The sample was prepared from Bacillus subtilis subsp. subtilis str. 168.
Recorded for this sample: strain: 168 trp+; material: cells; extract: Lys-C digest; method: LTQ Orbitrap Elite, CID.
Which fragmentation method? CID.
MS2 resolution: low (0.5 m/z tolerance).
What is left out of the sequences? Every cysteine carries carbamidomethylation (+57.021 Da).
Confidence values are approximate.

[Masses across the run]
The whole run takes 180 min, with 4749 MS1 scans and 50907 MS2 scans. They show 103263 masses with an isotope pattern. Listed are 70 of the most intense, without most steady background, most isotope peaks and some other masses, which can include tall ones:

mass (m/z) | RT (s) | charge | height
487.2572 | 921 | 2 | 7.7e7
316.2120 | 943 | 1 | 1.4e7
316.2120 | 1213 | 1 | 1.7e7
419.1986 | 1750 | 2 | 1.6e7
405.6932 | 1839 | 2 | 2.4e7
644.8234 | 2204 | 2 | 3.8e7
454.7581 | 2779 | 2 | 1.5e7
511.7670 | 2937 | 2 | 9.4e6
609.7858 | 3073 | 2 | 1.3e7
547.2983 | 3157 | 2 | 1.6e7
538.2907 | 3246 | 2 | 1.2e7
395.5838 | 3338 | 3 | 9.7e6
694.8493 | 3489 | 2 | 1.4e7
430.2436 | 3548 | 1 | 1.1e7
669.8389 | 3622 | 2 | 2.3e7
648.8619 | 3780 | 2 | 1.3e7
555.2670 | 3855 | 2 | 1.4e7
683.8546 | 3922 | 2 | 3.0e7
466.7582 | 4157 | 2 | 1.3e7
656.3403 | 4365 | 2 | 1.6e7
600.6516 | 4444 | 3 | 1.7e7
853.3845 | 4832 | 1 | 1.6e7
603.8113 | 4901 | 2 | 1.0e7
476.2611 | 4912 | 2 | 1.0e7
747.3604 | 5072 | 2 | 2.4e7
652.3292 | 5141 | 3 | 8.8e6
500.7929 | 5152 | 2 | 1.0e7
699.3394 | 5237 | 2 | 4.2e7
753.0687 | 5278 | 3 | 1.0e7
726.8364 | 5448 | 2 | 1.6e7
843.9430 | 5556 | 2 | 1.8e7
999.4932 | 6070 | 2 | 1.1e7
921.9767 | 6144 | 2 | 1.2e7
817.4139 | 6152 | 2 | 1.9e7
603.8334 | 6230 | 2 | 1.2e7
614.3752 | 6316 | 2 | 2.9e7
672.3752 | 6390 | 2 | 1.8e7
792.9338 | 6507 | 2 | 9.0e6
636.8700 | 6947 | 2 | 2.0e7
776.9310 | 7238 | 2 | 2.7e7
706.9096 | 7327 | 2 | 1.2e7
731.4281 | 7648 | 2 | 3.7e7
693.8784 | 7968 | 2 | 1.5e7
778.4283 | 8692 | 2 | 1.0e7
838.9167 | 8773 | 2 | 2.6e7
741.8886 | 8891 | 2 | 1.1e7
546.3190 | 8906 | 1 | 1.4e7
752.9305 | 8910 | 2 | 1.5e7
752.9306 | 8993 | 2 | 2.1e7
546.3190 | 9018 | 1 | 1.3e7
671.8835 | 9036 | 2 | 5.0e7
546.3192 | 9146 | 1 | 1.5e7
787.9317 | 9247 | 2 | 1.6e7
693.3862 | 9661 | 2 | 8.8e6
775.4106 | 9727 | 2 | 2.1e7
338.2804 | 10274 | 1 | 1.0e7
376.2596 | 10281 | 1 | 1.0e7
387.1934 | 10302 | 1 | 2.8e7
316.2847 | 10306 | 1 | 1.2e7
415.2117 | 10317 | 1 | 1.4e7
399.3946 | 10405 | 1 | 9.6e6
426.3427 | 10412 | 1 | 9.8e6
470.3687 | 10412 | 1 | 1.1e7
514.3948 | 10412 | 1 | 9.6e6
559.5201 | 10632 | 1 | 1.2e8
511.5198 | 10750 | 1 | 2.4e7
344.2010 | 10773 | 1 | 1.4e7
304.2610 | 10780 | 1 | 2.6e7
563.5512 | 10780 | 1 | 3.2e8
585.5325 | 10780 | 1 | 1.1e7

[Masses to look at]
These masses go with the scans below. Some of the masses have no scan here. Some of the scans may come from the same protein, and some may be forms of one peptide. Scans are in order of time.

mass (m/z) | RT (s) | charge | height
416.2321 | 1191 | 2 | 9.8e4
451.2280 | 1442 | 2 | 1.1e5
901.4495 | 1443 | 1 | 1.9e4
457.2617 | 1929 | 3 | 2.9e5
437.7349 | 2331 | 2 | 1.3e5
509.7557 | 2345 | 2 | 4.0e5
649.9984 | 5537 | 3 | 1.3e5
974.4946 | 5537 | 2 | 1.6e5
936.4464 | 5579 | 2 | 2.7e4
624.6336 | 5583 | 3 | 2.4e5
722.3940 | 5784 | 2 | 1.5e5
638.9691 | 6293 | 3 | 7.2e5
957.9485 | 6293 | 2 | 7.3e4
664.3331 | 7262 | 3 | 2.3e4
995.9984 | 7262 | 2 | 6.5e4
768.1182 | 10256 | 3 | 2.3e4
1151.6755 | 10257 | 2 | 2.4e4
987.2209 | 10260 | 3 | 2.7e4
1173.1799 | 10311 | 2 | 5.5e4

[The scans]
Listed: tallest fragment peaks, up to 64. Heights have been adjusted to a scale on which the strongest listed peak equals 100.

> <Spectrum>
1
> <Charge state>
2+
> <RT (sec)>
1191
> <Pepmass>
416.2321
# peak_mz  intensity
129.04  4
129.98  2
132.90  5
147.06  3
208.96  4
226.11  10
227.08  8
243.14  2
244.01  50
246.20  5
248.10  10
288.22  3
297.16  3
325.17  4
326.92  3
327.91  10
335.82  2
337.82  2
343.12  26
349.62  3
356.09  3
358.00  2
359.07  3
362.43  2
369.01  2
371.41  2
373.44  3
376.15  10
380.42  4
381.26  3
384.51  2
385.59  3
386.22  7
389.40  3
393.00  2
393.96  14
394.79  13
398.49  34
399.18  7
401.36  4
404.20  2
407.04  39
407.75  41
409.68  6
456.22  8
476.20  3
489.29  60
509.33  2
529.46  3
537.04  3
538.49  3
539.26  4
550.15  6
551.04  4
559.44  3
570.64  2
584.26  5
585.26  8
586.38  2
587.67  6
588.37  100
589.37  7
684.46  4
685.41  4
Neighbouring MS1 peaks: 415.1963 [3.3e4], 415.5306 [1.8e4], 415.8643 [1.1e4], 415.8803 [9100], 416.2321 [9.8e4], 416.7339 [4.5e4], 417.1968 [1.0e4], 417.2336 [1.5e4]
Matched peaks: 588.37: y5+, 489.29: y4+, 244.01: b2+, 407.04: precursor-H2O++, 343.12: b3+, 376.15: y3+, 226.11: b2-H2O+, 248.10: y2+, 456.22: b4+, 589.37: y5+ iso1, 584.26: b5+, 685.41: b6+, 325.17: b3-H2O+, 129.04: y1-H2O+, 147.06: y1+
Potential peptides:
#1 DQVLQTK (confident)
Source protein: Uncharacterized protein YtxH (ytxH, P40780)

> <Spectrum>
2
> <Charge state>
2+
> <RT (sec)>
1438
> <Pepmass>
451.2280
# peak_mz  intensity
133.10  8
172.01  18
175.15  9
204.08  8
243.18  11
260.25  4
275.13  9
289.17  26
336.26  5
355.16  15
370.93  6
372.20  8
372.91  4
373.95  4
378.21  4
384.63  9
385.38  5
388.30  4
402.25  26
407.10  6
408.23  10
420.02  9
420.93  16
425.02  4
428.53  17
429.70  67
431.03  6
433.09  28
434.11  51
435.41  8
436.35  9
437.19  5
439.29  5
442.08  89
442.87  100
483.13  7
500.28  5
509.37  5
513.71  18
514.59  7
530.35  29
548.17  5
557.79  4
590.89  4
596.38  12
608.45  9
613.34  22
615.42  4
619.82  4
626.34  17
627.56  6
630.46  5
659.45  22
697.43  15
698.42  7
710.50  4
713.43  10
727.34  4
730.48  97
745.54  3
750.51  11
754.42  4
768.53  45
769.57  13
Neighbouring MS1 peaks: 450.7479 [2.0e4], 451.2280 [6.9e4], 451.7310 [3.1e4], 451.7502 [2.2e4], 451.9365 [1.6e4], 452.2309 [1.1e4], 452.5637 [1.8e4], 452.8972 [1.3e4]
Matched peaks: 730.48: y6+, 442.08: precursor-H2O++, 530.35: y4+, 289.17: y2+, 402.25: y3+, 659.45: y5+, 613.34: b5+, 172.01: b1+, 355.16: b3-NH3+, 596.38: b5-NH3+, 243.18: b2+, 713.43: y6-NH3+, 175.15: y1+, 372.20: b3+, 483.13: b4-NH3+, 500.28: b4+, 727.34: b6+
Potential peptides:
#1 [+43.0058]-QAEQLNR (probable)
Source protein: Uncharacterized protein YtxH (ytxH, P40780)

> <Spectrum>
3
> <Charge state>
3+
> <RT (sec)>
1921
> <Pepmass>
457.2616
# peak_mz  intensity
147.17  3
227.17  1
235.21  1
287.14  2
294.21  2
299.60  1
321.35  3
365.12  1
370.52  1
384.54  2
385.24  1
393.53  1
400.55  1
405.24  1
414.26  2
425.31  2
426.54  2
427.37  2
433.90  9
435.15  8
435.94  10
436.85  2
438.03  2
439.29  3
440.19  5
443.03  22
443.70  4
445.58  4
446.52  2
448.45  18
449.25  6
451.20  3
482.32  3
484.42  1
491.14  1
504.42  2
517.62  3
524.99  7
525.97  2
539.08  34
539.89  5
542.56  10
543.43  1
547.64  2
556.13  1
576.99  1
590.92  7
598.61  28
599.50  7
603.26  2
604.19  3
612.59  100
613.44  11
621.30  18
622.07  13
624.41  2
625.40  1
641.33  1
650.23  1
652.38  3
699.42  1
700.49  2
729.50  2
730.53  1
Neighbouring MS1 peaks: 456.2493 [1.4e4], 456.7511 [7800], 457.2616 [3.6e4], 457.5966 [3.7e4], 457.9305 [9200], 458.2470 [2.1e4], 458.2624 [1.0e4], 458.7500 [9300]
Matched peaks: 612.59: b10++, 539.08: b9++, 443.03: y7++, 542.56: y9++, 433.90: b7++, 321.35: b5++, 147.17: y1+, 482.32: b8++, 504.42: y4+, 294.21: y2+
Potential peptides:
#1 [+43.0058]-SRPTRPQPLFK (probable)
Source protein: CTP synthase (pyrG, P13242)

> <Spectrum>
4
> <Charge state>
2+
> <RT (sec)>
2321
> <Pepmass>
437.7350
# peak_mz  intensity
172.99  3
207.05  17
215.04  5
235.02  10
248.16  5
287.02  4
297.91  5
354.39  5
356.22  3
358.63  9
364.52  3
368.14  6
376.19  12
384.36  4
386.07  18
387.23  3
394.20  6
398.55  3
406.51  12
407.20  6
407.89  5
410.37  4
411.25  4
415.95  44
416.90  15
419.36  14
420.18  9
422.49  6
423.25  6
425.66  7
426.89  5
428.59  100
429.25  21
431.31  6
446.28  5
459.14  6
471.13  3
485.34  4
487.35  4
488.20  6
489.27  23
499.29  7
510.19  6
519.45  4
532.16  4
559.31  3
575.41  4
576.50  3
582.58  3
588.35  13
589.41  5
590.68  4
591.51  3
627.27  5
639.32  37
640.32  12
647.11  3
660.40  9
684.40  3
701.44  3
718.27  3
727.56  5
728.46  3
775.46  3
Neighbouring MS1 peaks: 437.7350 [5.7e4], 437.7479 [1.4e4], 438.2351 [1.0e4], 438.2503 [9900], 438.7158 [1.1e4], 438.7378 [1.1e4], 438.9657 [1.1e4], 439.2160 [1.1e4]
Relative to scan 1, the neutral mass is about 43.01 Da heavier. The peaks in common include that scan's y2+, y3+, y4+ and y5+. Moved by the same mass: scan 1's b2+ to 287.02, b3+ to 386.07, b4+ to 499.29, b5+ to 627.27.
Matched peaks: 428.59: precursor-H2O++, 489.27: y4+, 386.07: b3+, 588.35: y5+, 376.19: y3+, 358.63: y6++, 499.29: b4+, 368.14: b3-H2O+, 248.16: y2+, 627.27: b5+, 589.41: y5+ iso1, 287.02: b2+, 387.23: b3+ iso1
Potential peptides:
#1 [+43.0058]-DQVLQTK (probable)
Source protein: Uncharacterized protein YtxH (ytxH, P40780)

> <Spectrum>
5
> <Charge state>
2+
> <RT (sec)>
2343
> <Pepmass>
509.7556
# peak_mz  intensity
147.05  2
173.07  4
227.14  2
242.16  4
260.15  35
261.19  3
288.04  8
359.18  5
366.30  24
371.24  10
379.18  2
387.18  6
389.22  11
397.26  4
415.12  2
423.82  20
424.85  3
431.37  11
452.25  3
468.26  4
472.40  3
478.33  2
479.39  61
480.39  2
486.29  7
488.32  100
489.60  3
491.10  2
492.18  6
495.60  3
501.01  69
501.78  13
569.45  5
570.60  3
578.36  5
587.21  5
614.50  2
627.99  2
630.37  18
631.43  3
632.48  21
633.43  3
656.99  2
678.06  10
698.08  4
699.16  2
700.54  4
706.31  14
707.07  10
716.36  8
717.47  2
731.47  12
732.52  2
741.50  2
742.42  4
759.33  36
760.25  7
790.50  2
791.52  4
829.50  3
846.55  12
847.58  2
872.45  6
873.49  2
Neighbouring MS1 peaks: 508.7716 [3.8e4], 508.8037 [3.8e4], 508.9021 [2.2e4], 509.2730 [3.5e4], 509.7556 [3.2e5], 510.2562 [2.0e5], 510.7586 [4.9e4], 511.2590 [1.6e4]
Matched peaks: 501.01: precursor-H2O++, 759.33: b6+, 260.15: y2+ or a2+, 366.30: y6++, 632.48: y5+, 423.82: y7++, 630.37: b5+, 731.47: y6+, 846.55: y7+, 389.22: y3+, 371.24: y3-H2O+ or b6-H2O++, 288.04: b2+, 760.25: b6+ iso1, 486.29: y4-H2O+, 872.45: b7+, 387.18: b3+, 359.18: a3+, 173.07: b1+, 631.43: b5+ iso1, 633.43: y5+ iso1, 829.50: y7-NH3+, 873.49: b7+ iso1, 847.58: y7+ iso1, 147.05: y1+, 732.52: y6+ iso1
Potential peptides:
#1 [+43.0058]-EDVKDELK (probable)
Source protein: Uncharacterized protein YtxH (ytxH, P40780)

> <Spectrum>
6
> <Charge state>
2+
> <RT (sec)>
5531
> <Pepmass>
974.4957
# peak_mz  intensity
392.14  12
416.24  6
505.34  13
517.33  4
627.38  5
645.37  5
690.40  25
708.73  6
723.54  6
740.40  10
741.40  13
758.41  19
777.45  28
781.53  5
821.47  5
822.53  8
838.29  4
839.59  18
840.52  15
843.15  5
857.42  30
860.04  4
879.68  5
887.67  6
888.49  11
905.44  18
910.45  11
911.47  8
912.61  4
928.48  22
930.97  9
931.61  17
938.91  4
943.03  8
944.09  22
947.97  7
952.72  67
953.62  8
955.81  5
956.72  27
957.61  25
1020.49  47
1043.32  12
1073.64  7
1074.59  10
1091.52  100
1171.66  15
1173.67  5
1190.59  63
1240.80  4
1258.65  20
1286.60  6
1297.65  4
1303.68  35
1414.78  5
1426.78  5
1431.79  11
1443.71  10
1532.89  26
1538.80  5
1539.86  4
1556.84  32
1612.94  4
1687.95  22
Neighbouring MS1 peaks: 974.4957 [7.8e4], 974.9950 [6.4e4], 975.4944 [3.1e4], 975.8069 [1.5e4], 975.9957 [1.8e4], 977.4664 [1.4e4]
Matched peaks: 1091.52: y10+, 1190.59: y11+, 1020.49: y9+, 1303.68: y12+, 1556.84: b15+, 857.42: b8+, 777.45: y7+, 1532.89: y14+, 690.40: y6+, 928.48: b9+, 1687.95: b16+, 1258.65: b12+, 758.41: b7+, 905.44: y8+, 839.59: b8-H2O+, 1171.66: b11+, 741.40: b7-NH3+, 505.34: y4+, 392.14: y3+, 1431.79: y13+, 888.49: y8-NH3+, 910.45: b9-H2O+, 1074.59: y10-NH3+, 740.40: b7-H2O+, 1443.71: b14+, 1073.64: y10-H2O+, 416.24: b4+, 1286.60: y12-NH3+, 645.37: b6+, 1426.78: b14-NH3+, 1538.80: b15-H2O+, 627.38: b6-H2O+, 1414.78: y13-NH3+, 1173.67: y11-NH3+, 517.33: b5+, 1297.65: b13-H2O+
Potential peptides:
#1 TSNITQLVADQSGQIMNK (confident)
Source protein: Uncharacterized protein YtxH (ytxH, P40780)

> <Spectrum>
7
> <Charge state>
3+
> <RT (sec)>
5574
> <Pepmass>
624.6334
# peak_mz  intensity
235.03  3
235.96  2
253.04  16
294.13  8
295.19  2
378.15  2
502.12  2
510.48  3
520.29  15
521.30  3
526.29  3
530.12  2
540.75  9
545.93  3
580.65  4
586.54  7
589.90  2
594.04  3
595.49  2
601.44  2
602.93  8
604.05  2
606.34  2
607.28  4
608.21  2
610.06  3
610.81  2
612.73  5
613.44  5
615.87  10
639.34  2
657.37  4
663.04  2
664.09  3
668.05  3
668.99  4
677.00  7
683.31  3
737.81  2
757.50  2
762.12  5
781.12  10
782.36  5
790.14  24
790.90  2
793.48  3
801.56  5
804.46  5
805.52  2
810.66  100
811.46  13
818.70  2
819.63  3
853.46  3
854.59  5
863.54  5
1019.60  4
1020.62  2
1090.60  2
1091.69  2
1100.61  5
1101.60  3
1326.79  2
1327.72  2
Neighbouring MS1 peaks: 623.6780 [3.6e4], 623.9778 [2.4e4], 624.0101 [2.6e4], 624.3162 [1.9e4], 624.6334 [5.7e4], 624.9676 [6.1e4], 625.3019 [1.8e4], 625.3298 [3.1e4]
Matched peaks: 810.66: y13++, 790.14: b13++, 253.04: b2+, 520.29: y4+, 781.12: b13-H2O++, 540.75: y13+++, 294.13: y2+, 677.00: b11++, 762.12: y12++, 804.46: y6+, 863.54: b14++, 657.37: y5+, 1019.60: y8+, 668.99: y11++, 510.48: y8++, 545.93: y9++, 521.30: y4+ iso1, 235.03: b2-H2O+, 853.46: b7+, 683.31: b5+, 1090.60: y9+, 1020.62: y8+ iso1, 1091.69: y9+ iso1, 805.52: y6+ iso1
Potential peptides:
#1 DHPWFVASQFHPEFK (confident)
Source protein: CTP synthase (pyrG, P13242)

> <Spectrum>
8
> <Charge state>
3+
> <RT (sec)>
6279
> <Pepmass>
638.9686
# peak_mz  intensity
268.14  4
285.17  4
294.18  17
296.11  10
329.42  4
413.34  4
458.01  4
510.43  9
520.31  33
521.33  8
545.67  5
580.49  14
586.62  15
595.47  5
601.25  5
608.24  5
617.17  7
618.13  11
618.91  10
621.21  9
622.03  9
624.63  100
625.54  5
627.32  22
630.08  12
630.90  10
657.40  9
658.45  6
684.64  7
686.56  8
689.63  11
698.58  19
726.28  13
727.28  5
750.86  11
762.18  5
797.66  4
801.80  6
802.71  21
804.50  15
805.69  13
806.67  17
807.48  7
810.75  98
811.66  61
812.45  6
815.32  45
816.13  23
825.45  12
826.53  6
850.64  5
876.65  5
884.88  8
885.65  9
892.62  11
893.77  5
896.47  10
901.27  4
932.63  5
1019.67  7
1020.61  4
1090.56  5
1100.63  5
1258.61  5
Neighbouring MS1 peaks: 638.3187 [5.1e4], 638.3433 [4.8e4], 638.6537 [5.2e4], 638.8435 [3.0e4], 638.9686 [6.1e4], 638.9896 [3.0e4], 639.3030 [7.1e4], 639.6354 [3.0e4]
Compared with scan 7, the neutral mass is about 43.01 Da heavier. Shared peaks include scan 7's y4+, y5+, y6+, y8+, y8++, y9+, y12++ and y13++. Moved by the same mass, divided by the ion's charge: scan 7's b2+ to 296.11, b5+ to 726.28, b7+ to 896.47, b11++ to 698.58, b14++ to 884.88.
Matched peaks: 810.75: y13++, 520.31: y4+, 698.58: b11++, 294.18: y2+, 586.62: y14+++ or y10-H2O++, 804.50: y6+, 726.28: b5+, 825.45: b6+, 630.08: b10++, 896.47: b7+, 296.11: b2+, 510.43: y8++, 657.40: y5+, 884.88: b14++, 521.33: y4+ iso1, 1019.67: y8+, 826.53: b6+ iso1, 762.18: y12++, 932.63: y7+, 595.47: y10++, 1258.61: b10+, 727.28: b5+ iso1, 1090.56: y9+, 413.34: b6++, 1020.61: y8+ iso1, 268.14: a2+, 329.42: y5++
Potential peptides:
#1 [+43.0058]-DHPWFVASQFHPEFK (likely)
Source protein: CTP synthase (pyrG, P13242), if the peptide is right

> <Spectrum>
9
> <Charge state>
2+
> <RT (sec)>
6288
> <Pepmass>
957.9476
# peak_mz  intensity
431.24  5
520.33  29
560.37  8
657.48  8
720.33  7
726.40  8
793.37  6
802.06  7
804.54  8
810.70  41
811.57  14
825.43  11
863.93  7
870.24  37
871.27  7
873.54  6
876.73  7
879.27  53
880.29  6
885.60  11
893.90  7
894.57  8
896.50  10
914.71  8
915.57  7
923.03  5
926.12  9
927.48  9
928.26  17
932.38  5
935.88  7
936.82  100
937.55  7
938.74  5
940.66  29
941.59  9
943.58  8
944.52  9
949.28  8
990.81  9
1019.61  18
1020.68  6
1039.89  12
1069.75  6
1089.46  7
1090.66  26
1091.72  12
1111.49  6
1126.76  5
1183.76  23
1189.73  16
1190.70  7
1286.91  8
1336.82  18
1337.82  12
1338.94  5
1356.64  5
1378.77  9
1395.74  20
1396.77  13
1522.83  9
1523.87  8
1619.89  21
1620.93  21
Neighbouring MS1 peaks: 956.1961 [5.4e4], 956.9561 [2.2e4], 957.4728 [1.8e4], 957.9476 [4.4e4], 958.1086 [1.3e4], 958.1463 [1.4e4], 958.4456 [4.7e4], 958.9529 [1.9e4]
Against scan 7, the neutral mass is about 43.00 Da heavier. Recurring here: that scan's y4+, y5+, y6+, y8+, y9+ and y13++. Shifted by that mass: that scan's b5+ to 726.40, b7+ to 896.50.
Matched peaks: 879.27: y14++, 810.70: y13++, 870.24: y14-H2O++, 520.33: y4+, 1090.66: y9+, 1619.89: y13+, 1620.93: y13+ iso1, 1395.74: b11+, 1336.82: y11+, 1019.61: y8+, 1189.73: y10+, 1396.77: b11+ iso1, 1091.72: y9+ iso1, 1337.82: y11+ iso1, 825.43: b6+, 896.50: b7+, 1378.77: b11-NH3+, 1522.83: y12+, 726.40: b5+, 949.28: precursor-H2O++, 1523.87: y12+ iso1, 804.54: y6+, 657.48: y5+, 1190.70: y10+ iso1, 1111.49: b9+, 1020.68: y8+ iso1
Potential peptides:
#1 [+43.0058]-DHPWFVASQFHPEFK (likely)
Source protein: CTP synthase (pyrG, P13242), if the peptide is right

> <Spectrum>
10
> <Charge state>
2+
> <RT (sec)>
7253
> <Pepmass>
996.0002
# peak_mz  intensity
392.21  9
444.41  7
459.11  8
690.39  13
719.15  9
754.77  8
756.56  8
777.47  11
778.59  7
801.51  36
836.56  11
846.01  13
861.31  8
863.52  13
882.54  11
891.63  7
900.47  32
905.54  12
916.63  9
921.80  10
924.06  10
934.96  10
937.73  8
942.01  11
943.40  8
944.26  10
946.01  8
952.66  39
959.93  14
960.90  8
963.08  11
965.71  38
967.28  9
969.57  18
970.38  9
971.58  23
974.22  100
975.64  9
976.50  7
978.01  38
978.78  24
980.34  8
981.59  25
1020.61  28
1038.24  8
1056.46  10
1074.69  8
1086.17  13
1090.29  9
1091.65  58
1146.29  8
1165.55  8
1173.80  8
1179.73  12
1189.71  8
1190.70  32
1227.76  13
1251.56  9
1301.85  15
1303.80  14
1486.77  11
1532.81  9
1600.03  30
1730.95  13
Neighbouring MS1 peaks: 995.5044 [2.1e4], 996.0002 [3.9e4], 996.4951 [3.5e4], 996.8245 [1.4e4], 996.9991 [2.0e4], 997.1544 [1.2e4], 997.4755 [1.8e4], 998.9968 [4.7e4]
Compared with scan 6, the neutral mass is about 43.01 Da heavier. Shared peaks include that scan's y6+, y7+, y8+, y9+, y10+, y11+, y12+ and y14+. Moved by the same mass: scan 6's b7+ to 801.51, b8+ to 900.47, b9+ to 971.58, b12+ to 1301.85, b14+ to 1486.77.
Matched peaks: 1091.65: y10+, 801.51: b7+, 900.47: b8+, 1190.70: y11+, 1600.03: b15+, 1020.61: y9+, 971.58: b9+, 1301.85: b12+, 1303.80: y12+, 1730.95: b16+, 690.39: y6+, 905.54: y8+, 777.47: y7+, 882.54: b8-H2O+, 1486.77: b14+, 924.06: y17++, 1532.81: y14+, 392.21: y3+, 1074.69: y10-NH3+, 1173.80: y11-NH3+
Potential peptides:
#1 [+43.0058]-TSNITQLVADQSGQIMNK (probable)
Source protein: Uncharacterized protein YtxH (ytxH, P40780)

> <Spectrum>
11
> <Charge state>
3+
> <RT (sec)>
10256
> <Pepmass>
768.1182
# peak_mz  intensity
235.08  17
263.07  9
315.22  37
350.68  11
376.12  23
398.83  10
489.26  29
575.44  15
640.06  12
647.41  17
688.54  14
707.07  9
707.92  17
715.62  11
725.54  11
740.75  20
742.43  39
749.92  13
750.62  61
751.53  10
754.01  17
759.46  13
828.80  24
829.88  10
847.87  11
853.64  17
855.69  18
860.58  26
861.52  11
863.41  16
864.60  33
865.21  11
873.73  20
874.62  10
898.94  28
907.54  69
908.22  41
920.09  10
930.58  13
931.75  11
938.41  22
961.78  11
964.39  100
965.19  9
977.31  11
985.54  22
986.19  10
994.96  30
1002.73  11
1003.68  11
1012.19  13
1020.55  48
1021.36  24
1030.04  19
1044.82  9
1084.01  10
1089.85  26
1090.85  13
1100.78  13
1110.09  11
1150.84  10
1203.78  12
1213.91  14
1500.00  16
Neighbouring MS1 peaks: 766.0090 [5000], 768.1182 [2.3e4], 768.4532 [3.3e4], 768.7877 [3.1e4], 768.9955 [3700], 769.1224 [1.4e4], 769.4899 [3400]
Matched peaks: 964.39: y20++, 907.54: y19++, 1020.55: y21++, 742.43: b7-H2O+ or y7-NH3+, 315.22: y3+, 864.60: b18++, 994.96: b20++, 489.26: b4+, 1089.85: y11+, 860.58: y8+, 828.80: y17++, 376.12: b3+, 938.41: b19++, 873.73: b8+, 1030.04: b21++, 855.69: b18-H2O++ or b8-H2O+, 235.08: a2+, 647.41: b6+, 575.44: y5+, 1213.91: b12+, 688.54: y6+, 1100.78: b11+, 930.58: b9+, 759.46: y7+, 1090.85: y11+ iso1, 715.62: y15++, 961.78: y9+, 861.52: y8+ iso1, 874.62: b8+ iso1, 263.07: b2+
Potential peptides:
#1 DFLIGTLIGGIIGATTALFLAPK (confident)
Source protein: Uncharacterized protein YtxH (ytxH, P40780)

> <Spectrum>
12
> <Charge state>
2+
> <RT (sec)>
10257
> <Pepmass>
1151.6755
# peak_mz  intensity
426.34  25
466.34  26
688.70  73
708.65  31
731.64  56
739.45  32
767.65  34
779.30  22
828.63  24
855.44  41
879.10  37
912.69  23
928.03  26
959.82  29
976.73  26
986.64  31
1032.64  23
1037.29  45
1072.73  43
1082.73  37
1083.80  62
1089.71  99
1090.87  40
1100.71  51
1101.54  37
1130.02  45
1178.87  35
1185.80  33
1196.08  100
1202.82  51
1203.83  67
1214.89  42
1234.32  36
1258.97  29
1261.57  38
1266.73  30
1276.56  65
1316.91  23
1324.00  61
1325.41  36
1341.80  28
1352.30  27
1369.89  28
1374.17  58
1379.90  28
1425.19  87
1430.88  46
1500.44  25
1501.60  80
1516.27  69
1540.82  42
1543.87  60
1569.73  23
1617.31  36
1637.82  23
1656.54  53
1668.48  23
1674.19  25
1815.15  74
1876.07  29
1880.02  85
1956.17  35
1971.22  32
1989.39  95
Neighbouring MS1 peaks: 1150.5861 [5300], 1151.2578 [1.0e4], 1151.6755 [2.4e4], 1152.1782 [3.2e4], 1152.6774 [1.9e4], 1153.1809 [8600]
The same neutral mass as scan 11, in a different charge state and at about the same time. The peaks in common include that scan's b11+, y6+, y11+ and y17++.
Matched peaks: 1089.71: y11+, 688.70: y6+, 1543.87: b16+, 1202.82: y12+, 1100.71: b11+, 1090.87: y11+ iso1, 1082.73: b11-H2O+, 1101.54: b11+ iso1, 879.10: y18++, 1341.80: b14+, 828.63: y17++, 1032.64: y10+, 912.69: b9-H2O+
Potential peptides:
#1 DFLIGTLIGGIIGATTALFLAPK (probable)
Source protein: Uncharacterized protein YtxH (ytxH, P40780)

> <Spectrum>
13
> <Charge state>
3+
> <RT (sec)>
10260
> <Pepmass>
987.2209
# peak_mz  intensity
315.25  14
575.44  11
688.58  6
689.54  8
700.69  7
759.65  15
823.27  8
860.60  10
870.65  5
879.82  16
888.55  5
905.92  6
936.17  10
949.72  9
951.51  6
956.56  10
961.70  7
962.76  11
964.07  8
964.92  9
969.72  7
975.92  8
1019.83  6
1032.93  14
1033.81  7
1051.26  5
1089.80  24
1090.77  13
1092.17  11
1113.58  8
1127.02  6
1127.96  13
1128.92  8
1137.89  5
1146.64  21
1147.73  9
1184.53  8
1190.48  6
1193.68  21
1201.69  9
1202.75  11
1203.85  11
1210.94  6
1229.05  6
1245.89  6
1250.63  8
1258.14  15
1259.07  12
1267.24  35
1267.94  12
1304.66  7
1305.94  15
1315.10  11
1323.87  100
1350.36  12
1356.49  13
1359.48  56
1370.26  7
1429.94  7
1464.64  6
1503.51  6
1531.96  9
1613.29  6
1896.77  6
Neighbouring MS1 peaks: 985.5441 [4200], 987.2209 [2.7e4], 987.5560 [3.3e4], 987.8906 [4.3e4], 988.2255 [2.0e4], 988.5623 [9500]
Compared with scan 12, the neutral mass is about 657.30 Da heavier. The peaks in common include scan 12's y6+, y10+, y11+ and y12+.
Matched peaks: 1089.80: y11+, 1146.64: b10+, 879.82: b17++, 759.65: y7+, 315.25: y3+, 1032.93: y10+, 1090.77: y11+ iso1, 1127.96: b23-H2O++, 1202.75: y12+, 1092.17: b22-H2O++, 575.44: y5+, 860.60: y8+, 936.17: b18++, 964.92: b19++, 1147.73: b10+ iso1, 823.27: b16++, 964.07: y20++, 1033.81: y10+ iso1, 1429.94: y15+, 1304.66: b12+, 961.70: y9+, 688.58: y6+
Potential peptides:
#1 [+43.0058]-DGINSKDFLIGTLIGGIIGATTALFLAPK (likely)
Source protein: Uncharacterized protein YtxH (ytxH, P40780), if the peptide is right

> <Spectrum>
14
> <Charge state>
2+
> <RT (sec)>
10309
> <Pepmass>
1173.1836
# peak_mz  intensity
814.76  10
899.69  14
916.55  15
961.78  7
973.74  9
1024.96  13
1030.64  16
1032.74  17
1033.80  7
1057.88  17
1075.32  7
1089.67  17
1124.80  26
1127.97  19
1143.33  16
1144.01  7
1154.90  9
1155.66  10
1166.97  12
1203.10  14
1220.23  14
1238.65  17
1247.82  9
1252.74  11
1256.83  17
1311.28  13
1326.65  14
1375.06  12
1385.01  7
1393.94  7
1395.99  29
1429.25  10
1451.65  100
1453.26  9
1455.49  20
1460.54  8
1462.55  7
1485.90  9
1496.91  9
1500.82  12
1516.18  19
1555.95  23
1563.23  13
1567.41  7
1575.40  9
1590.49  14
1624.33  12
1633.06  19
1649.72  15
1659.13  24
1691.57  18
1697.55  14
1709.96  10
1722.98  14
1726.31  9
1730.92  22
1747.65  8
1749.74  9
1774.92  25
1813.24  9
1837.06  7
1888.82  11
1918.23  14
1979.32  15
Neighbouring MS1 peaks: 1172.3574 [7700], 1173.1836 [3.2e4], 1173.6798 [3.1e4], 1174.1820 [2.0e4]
Matched peaks: 1089.67: y11+, 1256.83: b12+, 1032.74: y10+, 1030.64: b10+, 916.55: b8+, 1918.23: b19+, 1485.90: b15+, 973.74: b9+, 1385.01: b14+, 961.78: y9+, 1033.80: y10+ iso1
Potential peptides:
#1 [+43.0058]-DFLIGTLIGGIIGATTALFLAPK (possible)
Source protein: Uncharacterized protein YtxH (ytxH, P40780), if the peptide is right

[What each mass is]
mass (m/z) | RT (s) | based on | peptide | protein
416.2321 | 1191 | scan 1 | DQVLQTK | ytxH
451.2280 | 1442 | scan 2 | [+43.0058]-QAEQLNR | ytxH
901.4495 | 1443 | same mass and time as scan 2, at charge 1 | [+43.0058]-QAEQLNR | ytxH
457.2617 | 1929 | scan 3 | [+43.0058]-SRPTRPQPLFK | pyrG
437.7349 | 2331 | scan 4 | [+43.0058]-DQVLQTK | ytxH
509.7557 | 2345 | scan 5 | [+43.0058]-EDVKDELK | ytxH
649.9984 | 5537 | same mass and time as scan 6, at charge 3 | TSNITQLVADQSGQIMNK | ytxH
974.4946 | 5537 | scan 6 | TSNITQLVADQSGQIMNK | ytxH
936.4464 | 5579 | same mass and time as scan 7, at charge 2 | DHPWFVASQFHPEFK | pyrG
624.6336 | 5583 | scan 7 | DHPWFVASQFHPEFK | pyrG
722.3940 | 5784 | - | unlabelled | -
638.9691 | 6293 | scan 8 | [+43.0058]-DHPWFVASQFHPEFK (uncertain) | pyrG, if the peptide is right
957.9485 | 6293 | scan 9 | [+43.0058]-DHPWFVASQFHPEFK (uncertain) | pyrG, if the peptide is right
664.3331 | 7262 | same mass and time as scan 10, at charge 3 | [+43.0058]-TSNITQLVADQSGQIMNK | ytxH
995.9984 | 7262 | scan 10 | [+43.0058]-TSNITQLVADQSGQIMNK | ytxH
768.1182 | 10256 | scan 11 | DFLIGTLIGGIIGATTALFLAPK | ytxH
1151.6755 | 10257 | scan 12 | DFLIGTLIGGIIGATTALFLAPK | ytxH
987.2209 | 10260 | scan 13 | [+43.0058]-DGINSKDFLIGTLIGGIIGATTALFLAPK (uncertain) | ytxH, if the peptide is right
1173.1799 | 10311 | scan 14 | [+43.0058]-DFLIGTLIGGIIGATTALFLAPK (only a guess) | ytxH, if the peptide is right

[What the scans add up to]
- Scans 1, 2, 4, 5, 6, 10, 11 and 12: 5 peptides of Uncharacterized protein YtxH (ytxH, P40780). These scans cover residues 10-32, 74-91, 126-140 and 145-151 of its 151 residues. Scans 13 and 14 may belong here too.
- Scans 3 and 7: 2 peptides of CTP synthase (pyrG, P13242). These scans cover residues 497-522 of its 535 residues. Scans 8 and 9 may belong here too.